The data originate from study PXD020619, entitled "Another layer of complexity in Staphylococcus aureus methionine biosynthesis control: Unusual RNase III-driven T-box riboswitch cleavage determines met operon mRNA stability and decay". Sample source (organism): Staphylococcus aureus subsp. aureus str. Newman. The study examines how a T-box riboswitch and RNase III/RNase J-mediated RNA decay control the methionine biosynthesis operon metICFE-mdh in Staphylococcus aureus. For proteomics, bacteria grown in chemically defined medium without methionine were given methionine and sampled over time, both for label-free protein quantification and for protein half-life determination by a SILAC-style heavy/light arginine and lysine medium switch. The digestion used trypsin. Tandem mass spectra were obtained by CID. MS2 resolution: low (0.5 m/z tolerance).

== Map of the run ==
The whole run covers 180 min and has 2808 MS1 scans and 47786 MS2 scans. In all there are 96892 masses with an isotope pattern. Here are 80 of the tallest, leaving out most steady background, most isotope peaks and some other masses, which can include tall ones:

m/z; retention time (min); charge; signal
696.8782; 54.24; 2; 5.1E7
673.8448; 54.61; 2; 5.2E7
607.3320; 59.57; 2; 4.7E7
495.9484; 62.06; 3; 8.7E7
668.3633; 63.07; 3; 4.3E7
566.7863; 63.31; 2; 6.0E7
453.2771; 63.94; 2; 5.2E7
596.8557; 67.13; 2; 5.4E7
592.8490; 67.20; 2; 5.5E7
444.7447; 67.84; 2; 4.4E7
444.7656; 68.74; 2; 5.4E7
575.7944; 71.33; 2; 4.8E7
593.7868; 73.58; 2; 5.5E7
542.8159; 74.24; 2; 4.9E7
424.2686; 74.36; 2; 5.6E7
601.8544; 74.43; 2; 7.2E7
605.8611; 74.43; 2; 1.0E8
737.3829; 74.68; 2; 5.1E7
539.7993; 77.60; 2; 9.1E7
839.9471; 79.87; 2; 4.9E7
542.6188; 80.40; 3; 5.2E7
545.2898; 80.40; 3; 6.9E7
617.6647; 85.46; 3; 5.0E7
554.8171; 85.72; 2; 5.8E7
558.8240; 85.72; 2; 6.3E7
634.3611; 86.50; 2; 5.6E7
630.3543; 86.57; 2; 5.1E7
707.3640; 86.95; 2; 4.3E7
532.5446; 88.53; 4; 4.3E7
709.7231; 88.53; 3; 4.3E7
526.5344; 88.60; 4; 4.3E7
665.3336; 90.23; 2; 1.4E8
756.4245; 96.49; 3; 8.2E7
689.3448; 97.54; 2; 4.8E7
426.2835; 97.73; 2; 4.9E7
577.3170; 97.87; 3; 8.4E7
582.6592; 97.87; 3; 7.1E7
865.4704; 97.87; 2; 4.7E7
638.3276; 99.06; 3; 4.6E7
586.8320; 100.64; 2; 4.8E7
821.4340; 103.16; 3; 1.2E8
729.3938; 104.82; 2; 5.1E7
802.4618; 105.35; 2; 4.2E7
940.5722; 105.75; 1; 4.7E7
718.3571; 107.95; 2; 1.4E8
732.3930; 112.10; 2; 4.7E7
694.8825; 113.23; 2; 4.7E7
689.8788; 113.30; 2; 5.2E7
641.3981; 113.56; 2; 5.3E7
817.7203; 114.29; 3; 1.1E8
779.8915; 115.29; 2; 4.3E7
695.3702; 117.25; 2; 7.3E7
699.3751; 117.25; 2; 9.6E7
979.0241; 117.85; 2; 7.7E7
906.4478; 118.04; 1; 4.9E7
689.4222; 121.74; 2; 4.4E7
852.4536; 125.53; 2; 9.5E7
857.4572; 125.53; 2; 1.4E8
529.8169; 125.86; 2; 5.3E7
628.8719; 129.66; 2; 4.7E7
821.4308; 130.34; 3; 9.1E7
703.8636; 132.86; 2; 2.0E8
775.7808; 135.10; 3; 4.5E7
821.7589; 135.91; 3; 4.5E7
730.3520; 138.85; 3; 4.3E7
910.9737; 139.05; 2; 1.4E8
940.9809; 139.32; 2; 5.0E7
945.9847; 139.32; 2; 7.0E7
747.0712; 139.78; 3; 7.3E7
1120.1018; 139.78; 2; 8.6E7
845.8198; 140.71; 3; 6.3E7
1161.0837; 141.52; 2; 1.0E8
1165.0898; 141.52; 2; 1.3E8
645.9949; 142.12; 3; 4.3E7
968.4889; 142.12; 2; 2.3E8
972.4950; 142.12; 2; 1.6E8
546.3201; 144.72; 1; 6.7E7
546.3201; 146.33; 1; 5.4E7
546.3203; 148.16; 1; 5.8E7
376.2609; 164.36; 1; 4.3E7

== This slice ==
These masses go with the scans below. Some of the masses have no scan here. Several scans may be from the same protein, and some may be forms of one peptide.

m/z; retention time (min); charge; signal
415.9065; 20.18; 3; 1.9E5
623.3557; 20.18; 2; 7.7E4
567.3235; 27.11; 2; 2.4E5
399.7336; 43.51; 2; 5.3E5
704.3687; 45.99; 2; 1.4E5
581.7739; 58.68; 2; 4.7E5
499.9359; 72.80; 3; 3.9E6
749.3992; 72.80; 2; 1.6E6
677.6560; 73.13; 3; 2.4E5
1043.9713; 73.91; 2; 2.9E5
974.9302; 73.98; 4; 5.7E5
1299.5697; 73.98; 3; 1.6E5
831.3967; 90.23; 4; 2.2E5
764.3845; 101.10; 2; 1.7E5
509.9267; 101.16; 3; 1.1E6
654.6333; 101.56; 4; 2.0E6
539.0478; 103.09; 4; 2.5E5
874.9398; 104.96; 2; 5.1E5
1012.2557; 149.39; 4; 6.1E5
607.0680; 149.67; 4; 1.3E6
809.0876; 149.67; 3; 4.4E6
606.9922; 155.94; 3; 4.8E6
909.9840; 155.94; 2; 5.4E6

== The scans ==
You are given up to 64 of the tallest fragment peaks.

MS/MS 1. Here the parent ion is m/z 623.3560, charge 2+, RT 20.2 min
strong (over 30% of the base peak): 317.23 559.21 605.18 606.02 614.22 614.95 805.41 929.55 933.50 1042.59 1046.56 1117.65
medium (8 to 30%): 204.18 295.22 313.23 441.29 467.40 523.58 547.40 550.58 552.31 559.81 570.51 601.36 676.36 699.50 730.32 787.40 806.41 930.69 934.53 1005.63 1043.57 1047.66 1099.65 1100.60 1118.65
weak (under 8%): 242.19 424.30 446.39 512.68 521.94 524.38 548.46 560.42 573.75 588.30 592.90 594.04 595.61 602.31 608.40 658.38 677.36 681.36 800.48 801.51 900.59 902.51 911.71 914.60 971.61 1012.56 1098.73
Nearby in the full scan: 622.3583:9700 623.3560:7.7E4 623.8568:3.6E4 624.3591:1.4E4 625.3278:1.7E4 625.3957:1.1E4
Rank 1: KAIKEETELGK
Posterior probability: 0.99
Next best: -
Assignments:
- y2, 204.18
- b3-H2O, 295.22
- b3, 313.23
- y3, 317.23
- b4-NH3, 424.30
- b4, 441.29
- y4, 446.39
- y8(2+), 467.40
- y5, 547.40
- y5 M+1, 548.46
- b10(2+) or y10-H2O(2+), 550.58
- b5-H2O, 552.31
- y10(2+), 559.21
- b5, 570.51
- precursor-H2O(2+), 614.22
- y6-H2O, 658.38
- y6, 676.36
- y6 M+1, 677.36
- b6-H2O, 681.36
- b6, 699.50
- y7-H2O, 787.40
- b7, 800.48
- y7, 805.41
- y7 M+1, 806.41
- b8, 929.55
- b8 M+1, 930.69
- y8, 933.50
- y8 M+1, 934.53
- b9, 1042.59
- b9 M+1, 1043.57
- y9, 1046.56
- y9 M+1, 1047.66
- b10, 1099.65
- y10, 1117.65
- y10 M+1, 1118.65

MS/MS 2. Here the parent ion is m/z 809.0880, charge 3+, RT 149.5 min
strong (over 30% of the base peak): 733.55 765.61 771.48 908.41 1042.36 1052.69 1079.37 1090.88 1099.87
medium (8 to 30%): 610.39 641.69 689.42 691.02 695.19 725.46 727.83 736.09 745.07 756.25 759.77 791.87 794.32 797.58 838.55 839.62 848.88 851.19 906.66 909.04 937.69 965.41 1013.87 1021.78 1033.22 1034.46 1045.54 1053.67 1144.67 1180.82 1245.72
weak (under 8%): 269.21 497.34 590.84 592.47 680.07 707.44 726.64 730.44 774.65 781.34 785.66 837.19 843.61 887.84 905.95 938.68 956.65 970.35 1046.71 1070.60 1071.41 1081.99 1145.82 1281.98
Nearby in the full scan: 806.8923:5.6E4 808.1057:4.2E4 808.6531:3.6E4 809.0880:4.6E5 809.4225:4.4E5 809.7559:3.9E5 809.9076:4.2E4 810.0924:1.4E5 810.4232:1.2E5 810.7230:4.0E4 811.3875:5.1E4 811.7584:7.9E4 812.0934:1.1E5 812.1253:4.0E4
Rank 1: NIDGSKDISDVTKDVIDILDHL
Posterior probability: 0.99
Next best: -
Assignments:
- y2, 269.21
- y4, 497.34
- y10(2+), 590.84
- y5-H2O, 592.47
- y5, 610.39
- y11(2+), 641.69
- y12(2+), 691.02
- y19(3+), 695.19
- y6-H2O, 707.44
- y6, 725.46
- y6 M+1, 726.64
- b7, 730.44
- y20(3+), 733.55
- b14-H2O(2+), 736.09
- b14(2+), 745.07
- b21(3+), 765.61
- y21(3+), 771.48
- b15-H2O(2+), 785.66
- y14(2+), 791.87
- b15(2+), 794.32
- y7, 838.55
- y7 M+1, 839.62
- b8, 843.61
- y15(2+), 848.88
- b16(2+), 851.19
- y16(2+), 905.95
- b17(2+), 908.41
- y8, 937.69
- y8 M+1, 938.68
- b18(2+), 965.41
- y17(2+), 970.35
- y18(2+), 1013.87
- b19(2+), 1021.78
- y19-H2O(2+), 1033.22
- y19(2+), 1042.36
- b10, 1045.54
- b10 M+1, 1046.71
- y9, 1052.69
- y9 M+1, 1053.67
- b20(2+), 1079.37
- y20-H2O(2+), 1090.88
- y20(2+), 1099.87
- b11, 1144.67
- b11 M+1, 1145.82
- y10, 1180.82
- b12, 1245.72

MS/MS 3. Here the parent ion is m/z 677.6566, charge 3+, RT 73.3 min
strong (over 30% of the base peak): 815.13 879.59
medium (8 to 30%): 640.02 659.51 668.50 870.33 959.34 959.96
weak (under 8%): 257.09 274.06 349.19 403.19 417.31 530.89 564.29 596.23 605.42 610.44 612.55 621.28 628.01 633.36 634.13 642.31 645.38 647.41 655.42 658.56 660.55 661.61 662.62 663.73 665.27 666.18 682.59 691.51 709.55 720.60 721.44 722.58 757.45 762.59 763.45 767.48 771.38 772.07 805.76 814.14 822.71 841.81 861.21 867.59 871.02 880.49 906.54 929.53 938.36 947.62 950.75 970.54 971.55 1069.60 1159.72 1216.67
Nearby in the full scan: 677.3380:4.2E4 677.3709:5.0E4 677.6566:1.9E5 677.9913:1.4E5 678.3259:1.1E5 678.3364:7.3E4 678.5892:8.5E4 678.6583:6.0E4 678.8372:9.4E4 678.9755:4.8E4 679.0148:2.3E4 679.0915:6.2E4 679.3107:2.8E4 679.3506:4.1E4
Rank 1: IC(cam)ESC(cam)GTTYHLVFNPPK(+8)
Posterior probability: 0.99
Next best: -
Assignments:
- b2, 274.06
- y3, 349.19
- b10(2+), 605.42
- y5, 610.44
- y10(2+), 612.55
- y16(3+), 640.02
- y6, 709.55
- y13(2+), 771.38
- y14(2+), 815.13
- b14(2+), 841.81
- y15-H2O(2+), 870.33
- y15(2+), 879.59
- y16(2+) or y8, 959.34

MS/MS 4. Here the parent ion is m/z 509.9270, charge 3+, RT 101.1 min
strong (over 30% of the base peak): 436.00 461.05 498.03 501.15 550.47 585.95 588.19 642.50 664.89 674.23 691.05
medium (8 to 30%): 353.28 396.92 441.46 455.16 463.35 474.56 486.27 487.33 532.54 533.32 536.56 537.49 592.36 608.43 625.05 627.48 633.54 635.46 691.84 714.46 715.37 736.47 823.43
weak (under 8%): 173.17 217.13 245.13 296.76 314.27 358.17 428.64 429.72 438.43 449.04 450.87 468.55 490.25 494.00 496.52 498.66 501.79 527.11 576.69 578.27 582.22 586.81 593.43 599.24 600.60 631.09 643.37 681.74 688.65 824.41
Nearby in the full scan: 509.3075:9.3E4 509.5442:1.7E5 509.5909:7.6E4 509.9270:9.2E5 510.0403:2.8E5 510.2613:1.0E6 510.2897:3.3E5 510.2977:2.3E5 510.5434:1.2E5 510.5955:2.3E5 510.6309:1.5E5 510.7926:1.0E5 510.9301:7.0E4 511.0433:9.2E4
Rank 1: FPIPHISTGDMFR(+10)
Posterior probability: 0.99
Next best: -
Assignments:
- a2, 217.13
- b2, 245.13
- y2-H2O, 314.27
- b6(2+), 353.28
- b3, 358.17
- b7(2+), 396.92
- b4 or y12-H2O(3+), 455.16
- y12(3+), 461.05
- y3, 463.35
- y9(2+), 537.49
- y4, 578.27
- y10(2+), 585.95
- b5, 592.36
- b5 M+1, 593.43
- y11-H2O(2+), 633.54
- y5, 635.46
- y11(2+), 642.50
- y12(2+), 691.05
- y6, 736.47
- y7, 823.43
- y7 M+1, 824.41

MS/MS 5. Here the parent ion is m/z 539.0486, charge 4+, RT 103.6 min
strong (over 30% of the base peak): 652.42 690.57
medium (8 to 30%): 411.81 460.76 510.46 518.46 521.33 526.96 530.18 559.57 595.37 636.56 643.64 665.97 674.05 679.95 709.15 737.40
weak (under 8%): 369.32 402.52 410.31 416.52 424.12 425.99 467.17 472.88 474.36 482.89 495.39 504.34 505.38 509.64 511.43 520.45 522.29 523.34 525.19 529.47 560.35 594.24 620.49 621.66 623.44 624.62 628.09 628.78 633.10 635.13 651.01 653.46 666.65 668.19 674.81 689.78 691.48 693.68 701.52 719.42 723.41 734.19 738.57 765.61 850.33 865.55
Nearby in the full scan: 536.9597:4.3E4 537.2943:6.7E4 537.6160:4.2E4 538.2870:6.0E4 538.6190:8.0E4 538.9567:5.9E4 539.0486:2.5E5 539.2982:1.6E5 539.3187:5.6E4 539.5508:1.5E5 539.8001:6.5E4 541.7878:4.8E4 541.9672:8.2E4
Rank 1: NDGK(+8)ISILVLGADK(+8)AQGGQSR(+10)
Posterior probability: 0.25
Next best: -
Assignments:
- y10(2+), 518.46
- b12(2+) or a6, 595.37
- y13(2+) or b13(2+), 652.42

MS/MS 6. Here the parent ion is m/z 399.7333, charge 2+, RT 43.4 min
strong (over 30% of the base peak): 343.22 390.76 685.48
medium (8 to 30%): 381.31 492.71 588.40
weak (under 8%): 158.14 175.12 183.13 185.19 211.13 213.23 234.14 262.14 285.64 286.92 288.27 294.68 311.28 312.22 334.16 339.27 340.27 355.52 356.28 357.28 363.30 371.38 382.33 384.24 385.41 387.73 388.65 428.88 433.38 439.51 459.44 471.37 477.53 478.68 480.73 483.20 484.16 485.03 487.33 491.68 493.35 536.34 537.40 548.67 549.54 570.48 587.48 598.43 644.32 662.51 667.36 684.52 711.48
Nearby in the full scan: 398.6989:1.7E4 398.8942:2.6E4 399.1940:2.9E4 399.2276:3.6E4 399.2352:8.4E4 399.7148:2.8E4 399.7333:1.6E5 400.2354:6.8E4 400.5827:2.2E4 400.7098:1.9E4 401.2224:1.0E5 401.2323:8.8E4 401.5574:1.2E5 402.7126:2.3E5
Rank 1: IPTFGQK(+8)
Posterior probability: 0.99
Next best: -
Assignments:
- a2, 183.13
- b2, 211.13
- y5(2+), 294.68
- y3, 340.27
- y6(2+), 343.22
- precursor-H2O(2+), 390.76
- y4, 487.33
- y5, 588.40
- b6, 644.32
- y6-H2O, 667.36
- y6, 685.48

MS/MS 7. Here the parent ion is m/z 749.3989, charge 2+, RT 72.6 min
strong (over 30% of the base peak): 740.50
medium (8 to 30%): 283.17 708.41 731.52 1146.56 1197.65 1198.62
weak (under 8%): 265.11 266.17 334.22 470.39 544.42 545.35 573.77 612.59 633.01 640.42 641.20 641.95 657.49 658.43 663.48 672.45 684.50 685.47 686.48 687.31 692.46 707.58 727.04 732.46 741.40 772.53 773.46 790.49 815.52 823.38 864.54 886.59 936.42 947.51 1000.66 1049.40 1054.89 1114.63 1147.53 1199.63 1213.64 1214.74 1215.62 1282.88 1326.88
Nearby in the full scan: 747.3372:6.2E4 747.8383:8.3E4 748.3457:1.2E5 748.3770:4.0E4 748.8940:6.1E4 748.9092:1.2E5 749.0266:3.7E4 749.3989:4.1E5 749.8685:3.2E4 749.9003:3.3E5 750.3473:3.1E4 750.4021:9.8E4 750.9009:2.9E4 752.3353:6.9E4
Rank 1: QSK(+8)PILDFYDQK(+8)
Posterior probability: 0.99
Next best: -
Assignments:
- y2-H2O, 265.11
- y2-NH3, 266.17
- y2, 283.17
- y10-H2O(2+), 633.01
- y10(2+), 641.95
- b6-NH3, 658.43
- y5, 708.41
- precursor-H2O(2+), 740.50
- b7-H2O, 772.53
- b7-NH3, 773.46
- b7, 790.49
- y6, 823.38
- y7, 936.42
- y9, 1146.56
- y9 M+1, 1147.53
- b10-H2O, 1197.65
- b10-NH3, 1198.62
- b10-NH3 M+1, 1199.63
- b10, 1215.62

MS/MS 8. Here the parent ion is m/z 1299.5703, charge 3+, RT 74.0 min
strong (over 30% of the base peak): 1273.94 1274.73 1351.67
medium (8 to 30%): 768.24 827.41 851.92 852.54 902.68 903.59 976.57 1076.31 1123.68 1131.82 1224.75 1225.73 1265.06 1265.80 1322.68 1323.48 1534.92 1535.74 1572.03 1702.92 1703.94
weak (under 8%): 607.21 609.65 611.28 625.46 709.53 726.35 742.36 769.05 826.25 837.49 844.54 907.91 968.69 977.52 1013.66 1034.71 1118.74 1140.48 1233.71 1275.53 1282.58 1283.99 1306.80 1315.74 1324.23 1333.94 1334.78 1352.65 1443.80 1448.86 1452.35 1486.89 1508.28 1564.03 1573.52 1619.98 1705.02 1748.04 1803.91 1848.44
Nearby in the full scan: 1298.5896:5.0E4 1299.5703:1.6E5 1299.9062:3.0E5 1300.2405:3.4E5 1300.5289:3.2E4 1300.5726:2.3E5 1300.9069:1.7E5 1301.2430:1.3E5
Rank 1: TTDYEKQEQEVPGLQSEMTPAPDC(cam)GETSYQGHQR
Posterior probability: 0.90
Next best: -
Assignments:
- y5, 625.46
- y13(2+), 768.24
- y15(2+), 851.92
- y16(2+), 902.68
- y8, 976.57
- y19(2+), 1076.31
- b9, 1123.68
- y23(2+), 1273.94
- y11, 1322.68
- b11, 1351.67
- b11 M+1, 1352.65
- b12, 1448.86
- y13, 1534.92
- y13 M+1, 1535.74
- y15, 1702.92
- y15 M+1, 1703.94
- y16, 1803.91

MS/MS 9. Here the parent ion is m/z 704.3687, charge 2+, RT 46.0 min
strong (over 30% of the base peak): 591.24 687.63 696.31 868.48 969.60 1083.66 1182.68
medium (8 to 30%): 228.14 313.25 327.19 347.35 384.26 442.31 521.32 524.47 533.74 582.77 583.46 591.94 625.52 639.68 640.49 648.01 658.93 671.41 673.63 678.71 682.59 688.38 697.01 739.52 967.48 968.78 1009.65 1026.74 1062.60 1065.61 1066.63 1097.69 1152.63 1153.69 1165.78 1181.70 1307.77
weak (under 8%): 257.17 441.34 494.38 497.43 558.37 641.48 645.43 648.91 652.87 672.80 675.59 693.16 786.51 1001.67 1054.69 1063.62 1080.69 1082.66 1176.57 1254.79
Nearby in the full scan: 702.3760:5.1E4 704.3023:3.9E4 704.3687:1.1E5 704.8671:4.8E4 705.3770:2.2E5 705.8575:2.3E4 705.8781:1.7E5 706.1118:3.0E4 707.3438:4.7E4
Rank 1: unassigned

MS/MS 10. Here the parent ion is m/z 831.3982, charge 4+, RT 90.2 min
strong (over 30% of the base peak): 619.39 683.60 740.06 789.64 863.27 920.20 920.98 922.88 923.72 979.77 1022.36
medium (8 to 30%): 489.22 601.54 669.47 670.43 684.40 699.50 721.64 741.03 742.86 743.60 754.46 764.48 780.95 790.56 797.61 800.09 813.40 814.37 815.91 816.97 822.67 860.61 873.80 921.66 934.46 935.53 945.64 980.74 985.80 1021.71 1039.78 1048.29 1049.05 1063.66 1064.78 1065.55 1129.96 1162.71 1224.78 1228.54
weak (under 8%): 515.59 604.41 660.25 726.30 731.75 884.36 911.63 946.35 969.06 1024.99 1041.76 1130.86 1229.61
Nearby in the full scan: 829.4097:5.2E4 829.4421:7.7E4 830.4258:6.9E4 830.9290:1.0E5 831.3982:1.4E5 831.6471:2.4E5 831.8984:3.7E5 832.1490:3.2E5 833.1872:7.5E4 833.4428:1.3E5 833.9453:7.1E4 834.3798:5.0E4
Rank 1: RIC(cam)ESC(cam)GTTYHLVFNPPKVEGIC(cam)DIDGGK
Posterior probability: 0.99
Next best: -
Assignments:
- y5, 489.22
- y6, 604.41
- b11(2+), 683.60
- b12(2+), 740.06
- y14(2+), 742.86
- y7, 764.48
- b13(2+), 789.64
- y15(2+), 800.09
- b14(2+) or b7, 863.27
- y16(2+), 873.80
- b15(2+), 920.20
- y17(2+), 922.88
- y9, 934.46
- y9 M+1, 935.53
- b8-H2O, 946.35
- y18(2+), 979.77
- y19(2+), 1048.29
- y10, 1063.66
- y10 M+1, 1064.78
- b9, 1065.55
- y20(2+), 1129.96
- y11, 1162.71
- b10, 1228.54
- b10 M+1, 1229.61

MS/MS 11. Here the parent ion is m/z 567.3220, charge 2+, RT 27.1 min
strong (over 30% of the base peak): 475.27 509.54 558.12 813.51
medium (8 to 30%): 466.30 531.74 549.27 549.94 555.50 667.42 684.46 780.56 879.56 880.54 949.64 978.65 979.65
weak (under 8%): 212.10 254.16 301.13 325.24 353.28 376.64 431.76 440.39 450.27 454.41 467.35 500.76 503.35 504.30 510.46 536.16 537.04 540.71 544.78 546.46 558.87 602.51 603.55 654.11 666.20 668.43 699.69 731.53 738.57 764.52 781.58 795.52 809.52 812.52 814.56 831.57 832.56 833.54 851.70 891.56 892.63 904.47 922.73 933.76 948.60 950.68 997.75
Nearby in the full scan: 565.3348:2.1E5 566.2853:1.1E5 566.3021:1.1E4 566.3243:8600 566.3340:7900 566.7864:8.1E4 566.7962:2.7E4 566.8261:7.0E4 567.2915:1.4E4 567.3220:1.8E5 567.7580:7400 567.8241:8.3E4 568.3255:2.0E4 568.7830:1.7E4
Rank 1: AIK(+8)EETELGK(+8)
Posterior probability: 0.99
Next best: -
Assignments:
- y4, 454.41
- y8-H2O(2+), 466.30
- y8(2+), 475.27
- y5, 555.50
- precursor-H2O(2+), 558.12
- y6-NH3, 667.42
- y6-NH3 M+1, 668.43
- y6, 684.46
- y7-H2O, 795.52
- b7, 809.52
- y7, 813.51
- y7 M+1, 814.56
- b8, 922.73
- y8, 949.64
- y8 M+1, 950.68
- b9, 979.65

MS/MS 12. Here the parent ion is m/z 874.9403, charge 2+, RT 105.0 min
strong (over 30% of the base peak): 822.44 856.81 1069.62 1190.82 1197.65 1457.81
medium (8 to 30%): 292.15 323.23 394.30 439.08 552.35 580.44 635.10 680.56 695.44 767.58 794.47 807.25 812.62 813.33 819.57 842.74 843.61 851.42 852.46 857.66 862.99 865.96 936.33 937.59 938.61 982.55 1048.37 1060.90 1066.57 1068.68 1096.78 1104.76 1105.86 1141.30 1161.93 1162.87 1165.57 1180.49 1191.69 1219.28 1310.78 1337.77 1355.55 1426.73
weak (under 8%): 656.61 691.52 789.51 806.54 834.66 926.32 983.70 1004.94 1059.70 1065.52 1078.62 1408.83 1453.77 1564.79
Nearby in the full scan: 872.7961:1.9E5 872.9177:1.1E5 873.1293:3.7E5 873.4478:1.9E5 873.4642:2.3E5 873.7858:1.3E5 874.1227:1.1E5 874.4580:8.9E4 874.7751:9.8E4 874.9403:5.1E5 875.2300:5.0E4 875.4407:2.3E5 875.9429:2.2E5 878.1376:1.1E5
Rank 1: YQFLQSTWDSVAPAK(+8)
Posterior probability: 0.99
Next best: -
Assignments:
- b2, 292.15
- y3, 323.23
- y4, 394.30
- b4, 552.35
- y6, 580.44
- y7, 695.44
- b7-NH3, 851.42
- precursor-H2O(2+), 865.96
- y9, 982.55
- y9 M+1, 983.70
- y10, 1069.62
- y11, 1197.65
- y12, 1310.78
- b11, 1355.55
- b12-H2O, 1408.83
- b12, 1426.73
- y13, 1457.81

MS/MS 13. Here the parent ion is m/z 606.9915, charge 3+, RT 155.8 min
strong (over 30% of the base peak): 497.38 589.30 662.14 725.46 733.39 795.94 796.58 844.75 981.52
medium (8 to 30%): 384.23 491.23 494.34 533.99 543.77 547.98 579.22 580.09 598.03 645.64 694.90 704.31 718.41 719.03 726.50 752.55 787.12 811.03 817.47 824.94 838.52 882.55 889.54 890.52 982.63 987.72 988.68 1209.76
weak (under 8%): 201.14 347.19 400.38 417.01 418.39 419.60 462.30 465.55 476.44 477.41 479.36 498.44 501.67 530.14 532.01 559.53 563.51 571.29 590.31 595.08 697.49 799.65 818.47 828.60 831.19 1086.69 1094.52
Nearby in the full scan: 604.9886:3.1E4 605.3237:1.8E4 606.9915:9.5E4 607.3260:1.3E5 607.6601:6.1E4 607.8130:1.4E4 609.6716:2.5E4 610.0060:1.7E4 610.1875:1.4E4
Against scan 2, this peptide measures about 606.29 Da lighter. Recurring here: that scan's y4, y6 and y7. Shifted by that mass, divided by the ion's charge: that scan's b15(2+) to 491.23 (b9(2+) here), b16(2+) to 547.98 (b10(2+) here), b18(2+) to 662.14 (b12(2+) here), b19(2+) to 718.41 (b13(2+) here).
Rank 1: DISDVTK(+8)DVIDILDHL
Posterior probability: 0.99
Next best: -
Assignments:
- a2, 201.14
- y3, 384.23
- y4-H2O, 479.36
- b9(2+), 491.23
- y4, 497.38
- y4 M+1, 498.44
- b10(2+), 547.98
- y10(2+), 595.08
- y11(2+), 645.64
- b12(2+), 662.14
- y12(2+), 694.90
- b13(2+), 718.41
- y6, 725.46
- y6 M+1, 726.50
- y13(2+), 752.55
- y14-H2O(2+), 787.12
- y14(2+), 795.94
- y7, 838.52
- b15(2+), 844.75
- b8, 882.55
- b9, 981.52
- b9 M+1, 982.63
- b10, 1094.52
- b11, 1209.76

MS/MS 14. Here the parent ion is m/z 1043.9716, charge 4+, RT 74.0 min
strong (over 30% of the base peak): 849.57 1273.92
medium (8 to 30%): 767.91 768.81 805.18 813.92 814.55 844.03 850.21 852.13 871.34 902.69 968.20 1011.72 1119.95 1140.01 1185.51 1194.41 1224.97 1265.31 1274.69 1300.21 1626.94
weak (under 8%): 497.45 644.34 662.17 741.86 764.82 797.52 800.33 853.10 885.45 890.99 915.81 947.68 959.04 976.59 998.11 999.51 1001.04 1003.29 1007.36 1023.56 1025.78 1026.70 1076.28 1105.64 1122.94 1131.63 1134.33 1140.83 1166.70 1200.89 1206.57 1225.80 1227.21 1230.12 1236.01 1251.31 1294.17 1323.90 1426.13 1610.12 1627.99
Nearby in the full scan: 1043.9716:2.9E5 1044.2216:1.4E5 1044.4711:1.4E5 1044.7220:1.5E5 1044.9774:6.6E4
Rank 1: FKTTDYEKQEQEVPGLQSEMTPAPDC(cam)GETSYQGHQR via the M+1 peak
Posterior probability: 0.80
Next best: -
Assignments:
- y4, 497.45
- y13(2+), 767.91
- b13(2+), 813.92
- y23(3+), 849.57
- y15(2+), 852.13
- b7, 885.45
- b15(2+), 890.99
- y16(2+), 902.69
- b16(2+), 947.68
- y17(2+) or y26(3+), 968.20
- y8, 976.59
- b17(2+), 1011.72
- y19(2+), 1076.28
- y9, 1105.64
- b19(2+), 1119.95
- y20(2+), 1140.01
- b20(2+), 1185.51
- y22(2+), 1224.97
- y23(2+), 1273.92
- b13, 1626.94
- b13 M+1, 1627.99

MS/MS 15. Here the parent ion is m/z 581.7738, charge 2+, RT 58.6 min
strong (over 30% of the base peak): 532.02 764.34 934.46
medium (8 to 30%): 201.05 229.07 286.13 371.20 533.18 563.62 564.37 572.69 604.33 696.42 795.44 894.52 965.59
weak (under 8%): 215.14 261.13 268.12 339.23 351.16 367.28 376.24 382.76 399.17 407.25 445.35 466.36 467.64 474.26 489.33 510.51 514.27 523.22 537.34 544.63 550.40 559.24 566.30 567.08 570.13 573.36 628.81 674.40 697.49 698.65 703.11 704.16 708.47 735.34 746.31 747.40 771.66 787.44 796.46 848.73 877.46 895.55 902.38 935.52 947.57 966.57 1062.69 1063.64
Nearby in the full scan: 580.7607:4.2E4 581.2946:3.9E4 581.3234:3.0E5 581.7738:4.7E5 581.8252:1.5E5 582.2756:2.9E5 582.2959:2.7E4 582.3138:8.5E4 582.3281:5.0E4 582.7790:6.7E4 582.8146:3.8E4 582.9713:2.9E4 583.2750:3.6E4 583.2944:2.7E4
Compared with scan 10, this peptide measures about 2160.03 Da lighter. Shared peaks include scan 10's y5, y6, y7 and y9.
Rank 1: VEGIC(cam)DIDGGK
Posterior probability: 0.99
Next best: -
Assignments:
- a2, 201.05
- b2, 229.07
- y3, 261.13
- b3-H2O, 268.12
- b3, 286.13
- a4, 371.20
- y4, 376.24
- b4, 399.17
- y5, 489.33
- y10(2+), 532.02
- b5, 559.24
- precursor-H2O(2+), 572.69
- y6, 604.33
- b6, 674.40
- y7-H2O, 746.31
- y7, 764.34
- b7, 787.44
- y8, 877.46
- b8, 902.38
- y9, 934.46
- y9 M+1, 935.52

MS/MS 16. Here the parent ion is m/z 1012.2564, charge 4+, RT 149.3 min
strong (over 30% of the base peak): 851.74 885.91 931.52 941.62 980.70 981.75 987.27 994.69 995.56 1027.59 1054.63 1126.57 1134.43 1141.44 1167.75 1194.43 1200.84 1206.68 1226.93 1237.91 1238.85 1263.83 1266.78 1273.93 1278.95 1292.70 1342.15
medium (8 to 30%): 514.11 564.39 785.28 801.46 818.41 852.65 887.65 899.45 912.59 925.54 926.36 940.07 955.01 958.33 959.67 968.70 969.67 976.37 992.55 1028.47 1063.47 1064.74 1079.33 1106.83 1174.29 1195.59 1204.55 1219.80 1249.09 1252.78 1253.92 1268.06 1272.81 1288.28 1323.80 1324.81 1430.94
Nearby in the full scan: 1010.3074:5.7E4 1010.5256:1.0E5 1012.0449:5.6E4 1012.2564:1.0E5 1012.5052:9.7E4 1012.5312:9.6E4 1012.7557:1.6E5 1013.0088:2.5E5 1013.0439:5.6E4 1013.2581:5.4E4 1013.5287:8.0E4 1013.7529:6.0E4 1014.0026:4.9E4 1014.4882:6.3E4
Rank 1: not identified

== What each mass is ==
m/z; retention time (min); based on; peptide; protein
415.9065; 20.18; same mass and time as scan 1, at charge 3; KAIKEETELGK; adk
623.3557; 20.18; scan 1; KAIKEETELGK; adk
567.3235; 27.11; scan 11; AIK(+8)EETELGK(+8); adk
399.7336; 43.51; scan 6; IPTFGQK(+8); Oxidoreductase, short chain dehydrogenase/reductase family protein (A0A0H3KEP6)
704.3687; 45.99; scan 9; not assigned; -
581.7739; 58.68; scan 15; VEGIC(cam)DIDGGK; adk
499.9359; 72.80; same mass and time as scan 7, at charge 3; QSK(+8)PILDFYDQK(+8); adk
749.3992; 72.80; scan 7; QSK(+8)PILDFYDQK(+8); adk
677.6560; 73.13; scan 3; IC(cam)ESC(cam)GTTYHLVFNPPK(+8); adk
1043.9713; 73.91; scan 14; FKTTDYEKQEQEVPGLQSEMTPAPDC(cam)GETSYQGHQR via the M+1 peak (uncertain); Oxidoreductase, short chain dehydrogenase/reductase family protein (A0A0H3KEP6), if the peptide is right
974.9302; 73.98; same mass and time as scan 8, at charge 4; TTDYEKQEQEVPGLQSEMTPAPDC(cam)GETSYQGHQR; Oxidoreductase, short chain dehydrogenase/reductase family protein (A0A0H3KEP6)
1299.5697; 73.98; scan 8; TTDYEKQEQEVPGLQSEMTPAPDC(cam)GETSYQGHQR; Oxidoreductase, short chain dehydrogenase/reductase family protein (A0A0H3KEP6)
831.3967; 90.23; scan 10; RIC(cam)ESC(cam)GTTYHLVFNPPKVEGIC(cam)DIDGGK; adk
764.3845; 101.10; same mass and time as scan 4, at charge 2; FPIPHISTGDMFR(+10); adk
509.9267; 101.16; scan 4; FPIPHISTGDMFR(+10); adk
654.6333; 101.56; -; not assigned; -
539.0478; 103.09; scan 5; NDGK(+8)ISILVLGADK(+8)AQGGQSR(+10) (only a guess); msrR, if the peptide is right
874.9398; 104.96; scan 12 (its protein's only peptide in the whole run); YQFLQSTWDSVAPAK(+8); sceD (rests on one peptide)
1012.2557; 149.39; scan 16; not assigned; -
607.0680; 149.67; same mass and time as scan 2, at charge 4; NIDGSKDISDVTKDVIDILDHL; adk
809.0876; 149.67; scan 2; NIDGSKDISDVTKDVIDILDHL; adk
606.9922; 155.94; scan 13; DISDVTK(+8)DVIDILDHL; adk
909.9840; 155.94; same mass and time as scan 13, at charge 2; DISDVTK(+8)DVIDILDHL; adk

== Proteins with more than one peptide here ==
- Scans 1, 2, 3, 4, 7, 10, 11, 13 and 15: 9 peptides of Adenylate kinase (adk, P65201). These scans cover residues 24-47, 128-156, 178-189 and 194-215 of its 215 residues.
- Scans 6 and 8: 2 peptides of Oxidoreductase, short chain dehydrogenase/reductase family protein (NWMN_2229, A0A0H3KEP6). These scans cover residues 12-45 and 246-252 of its 293 residues. Scan 14 may belong here too.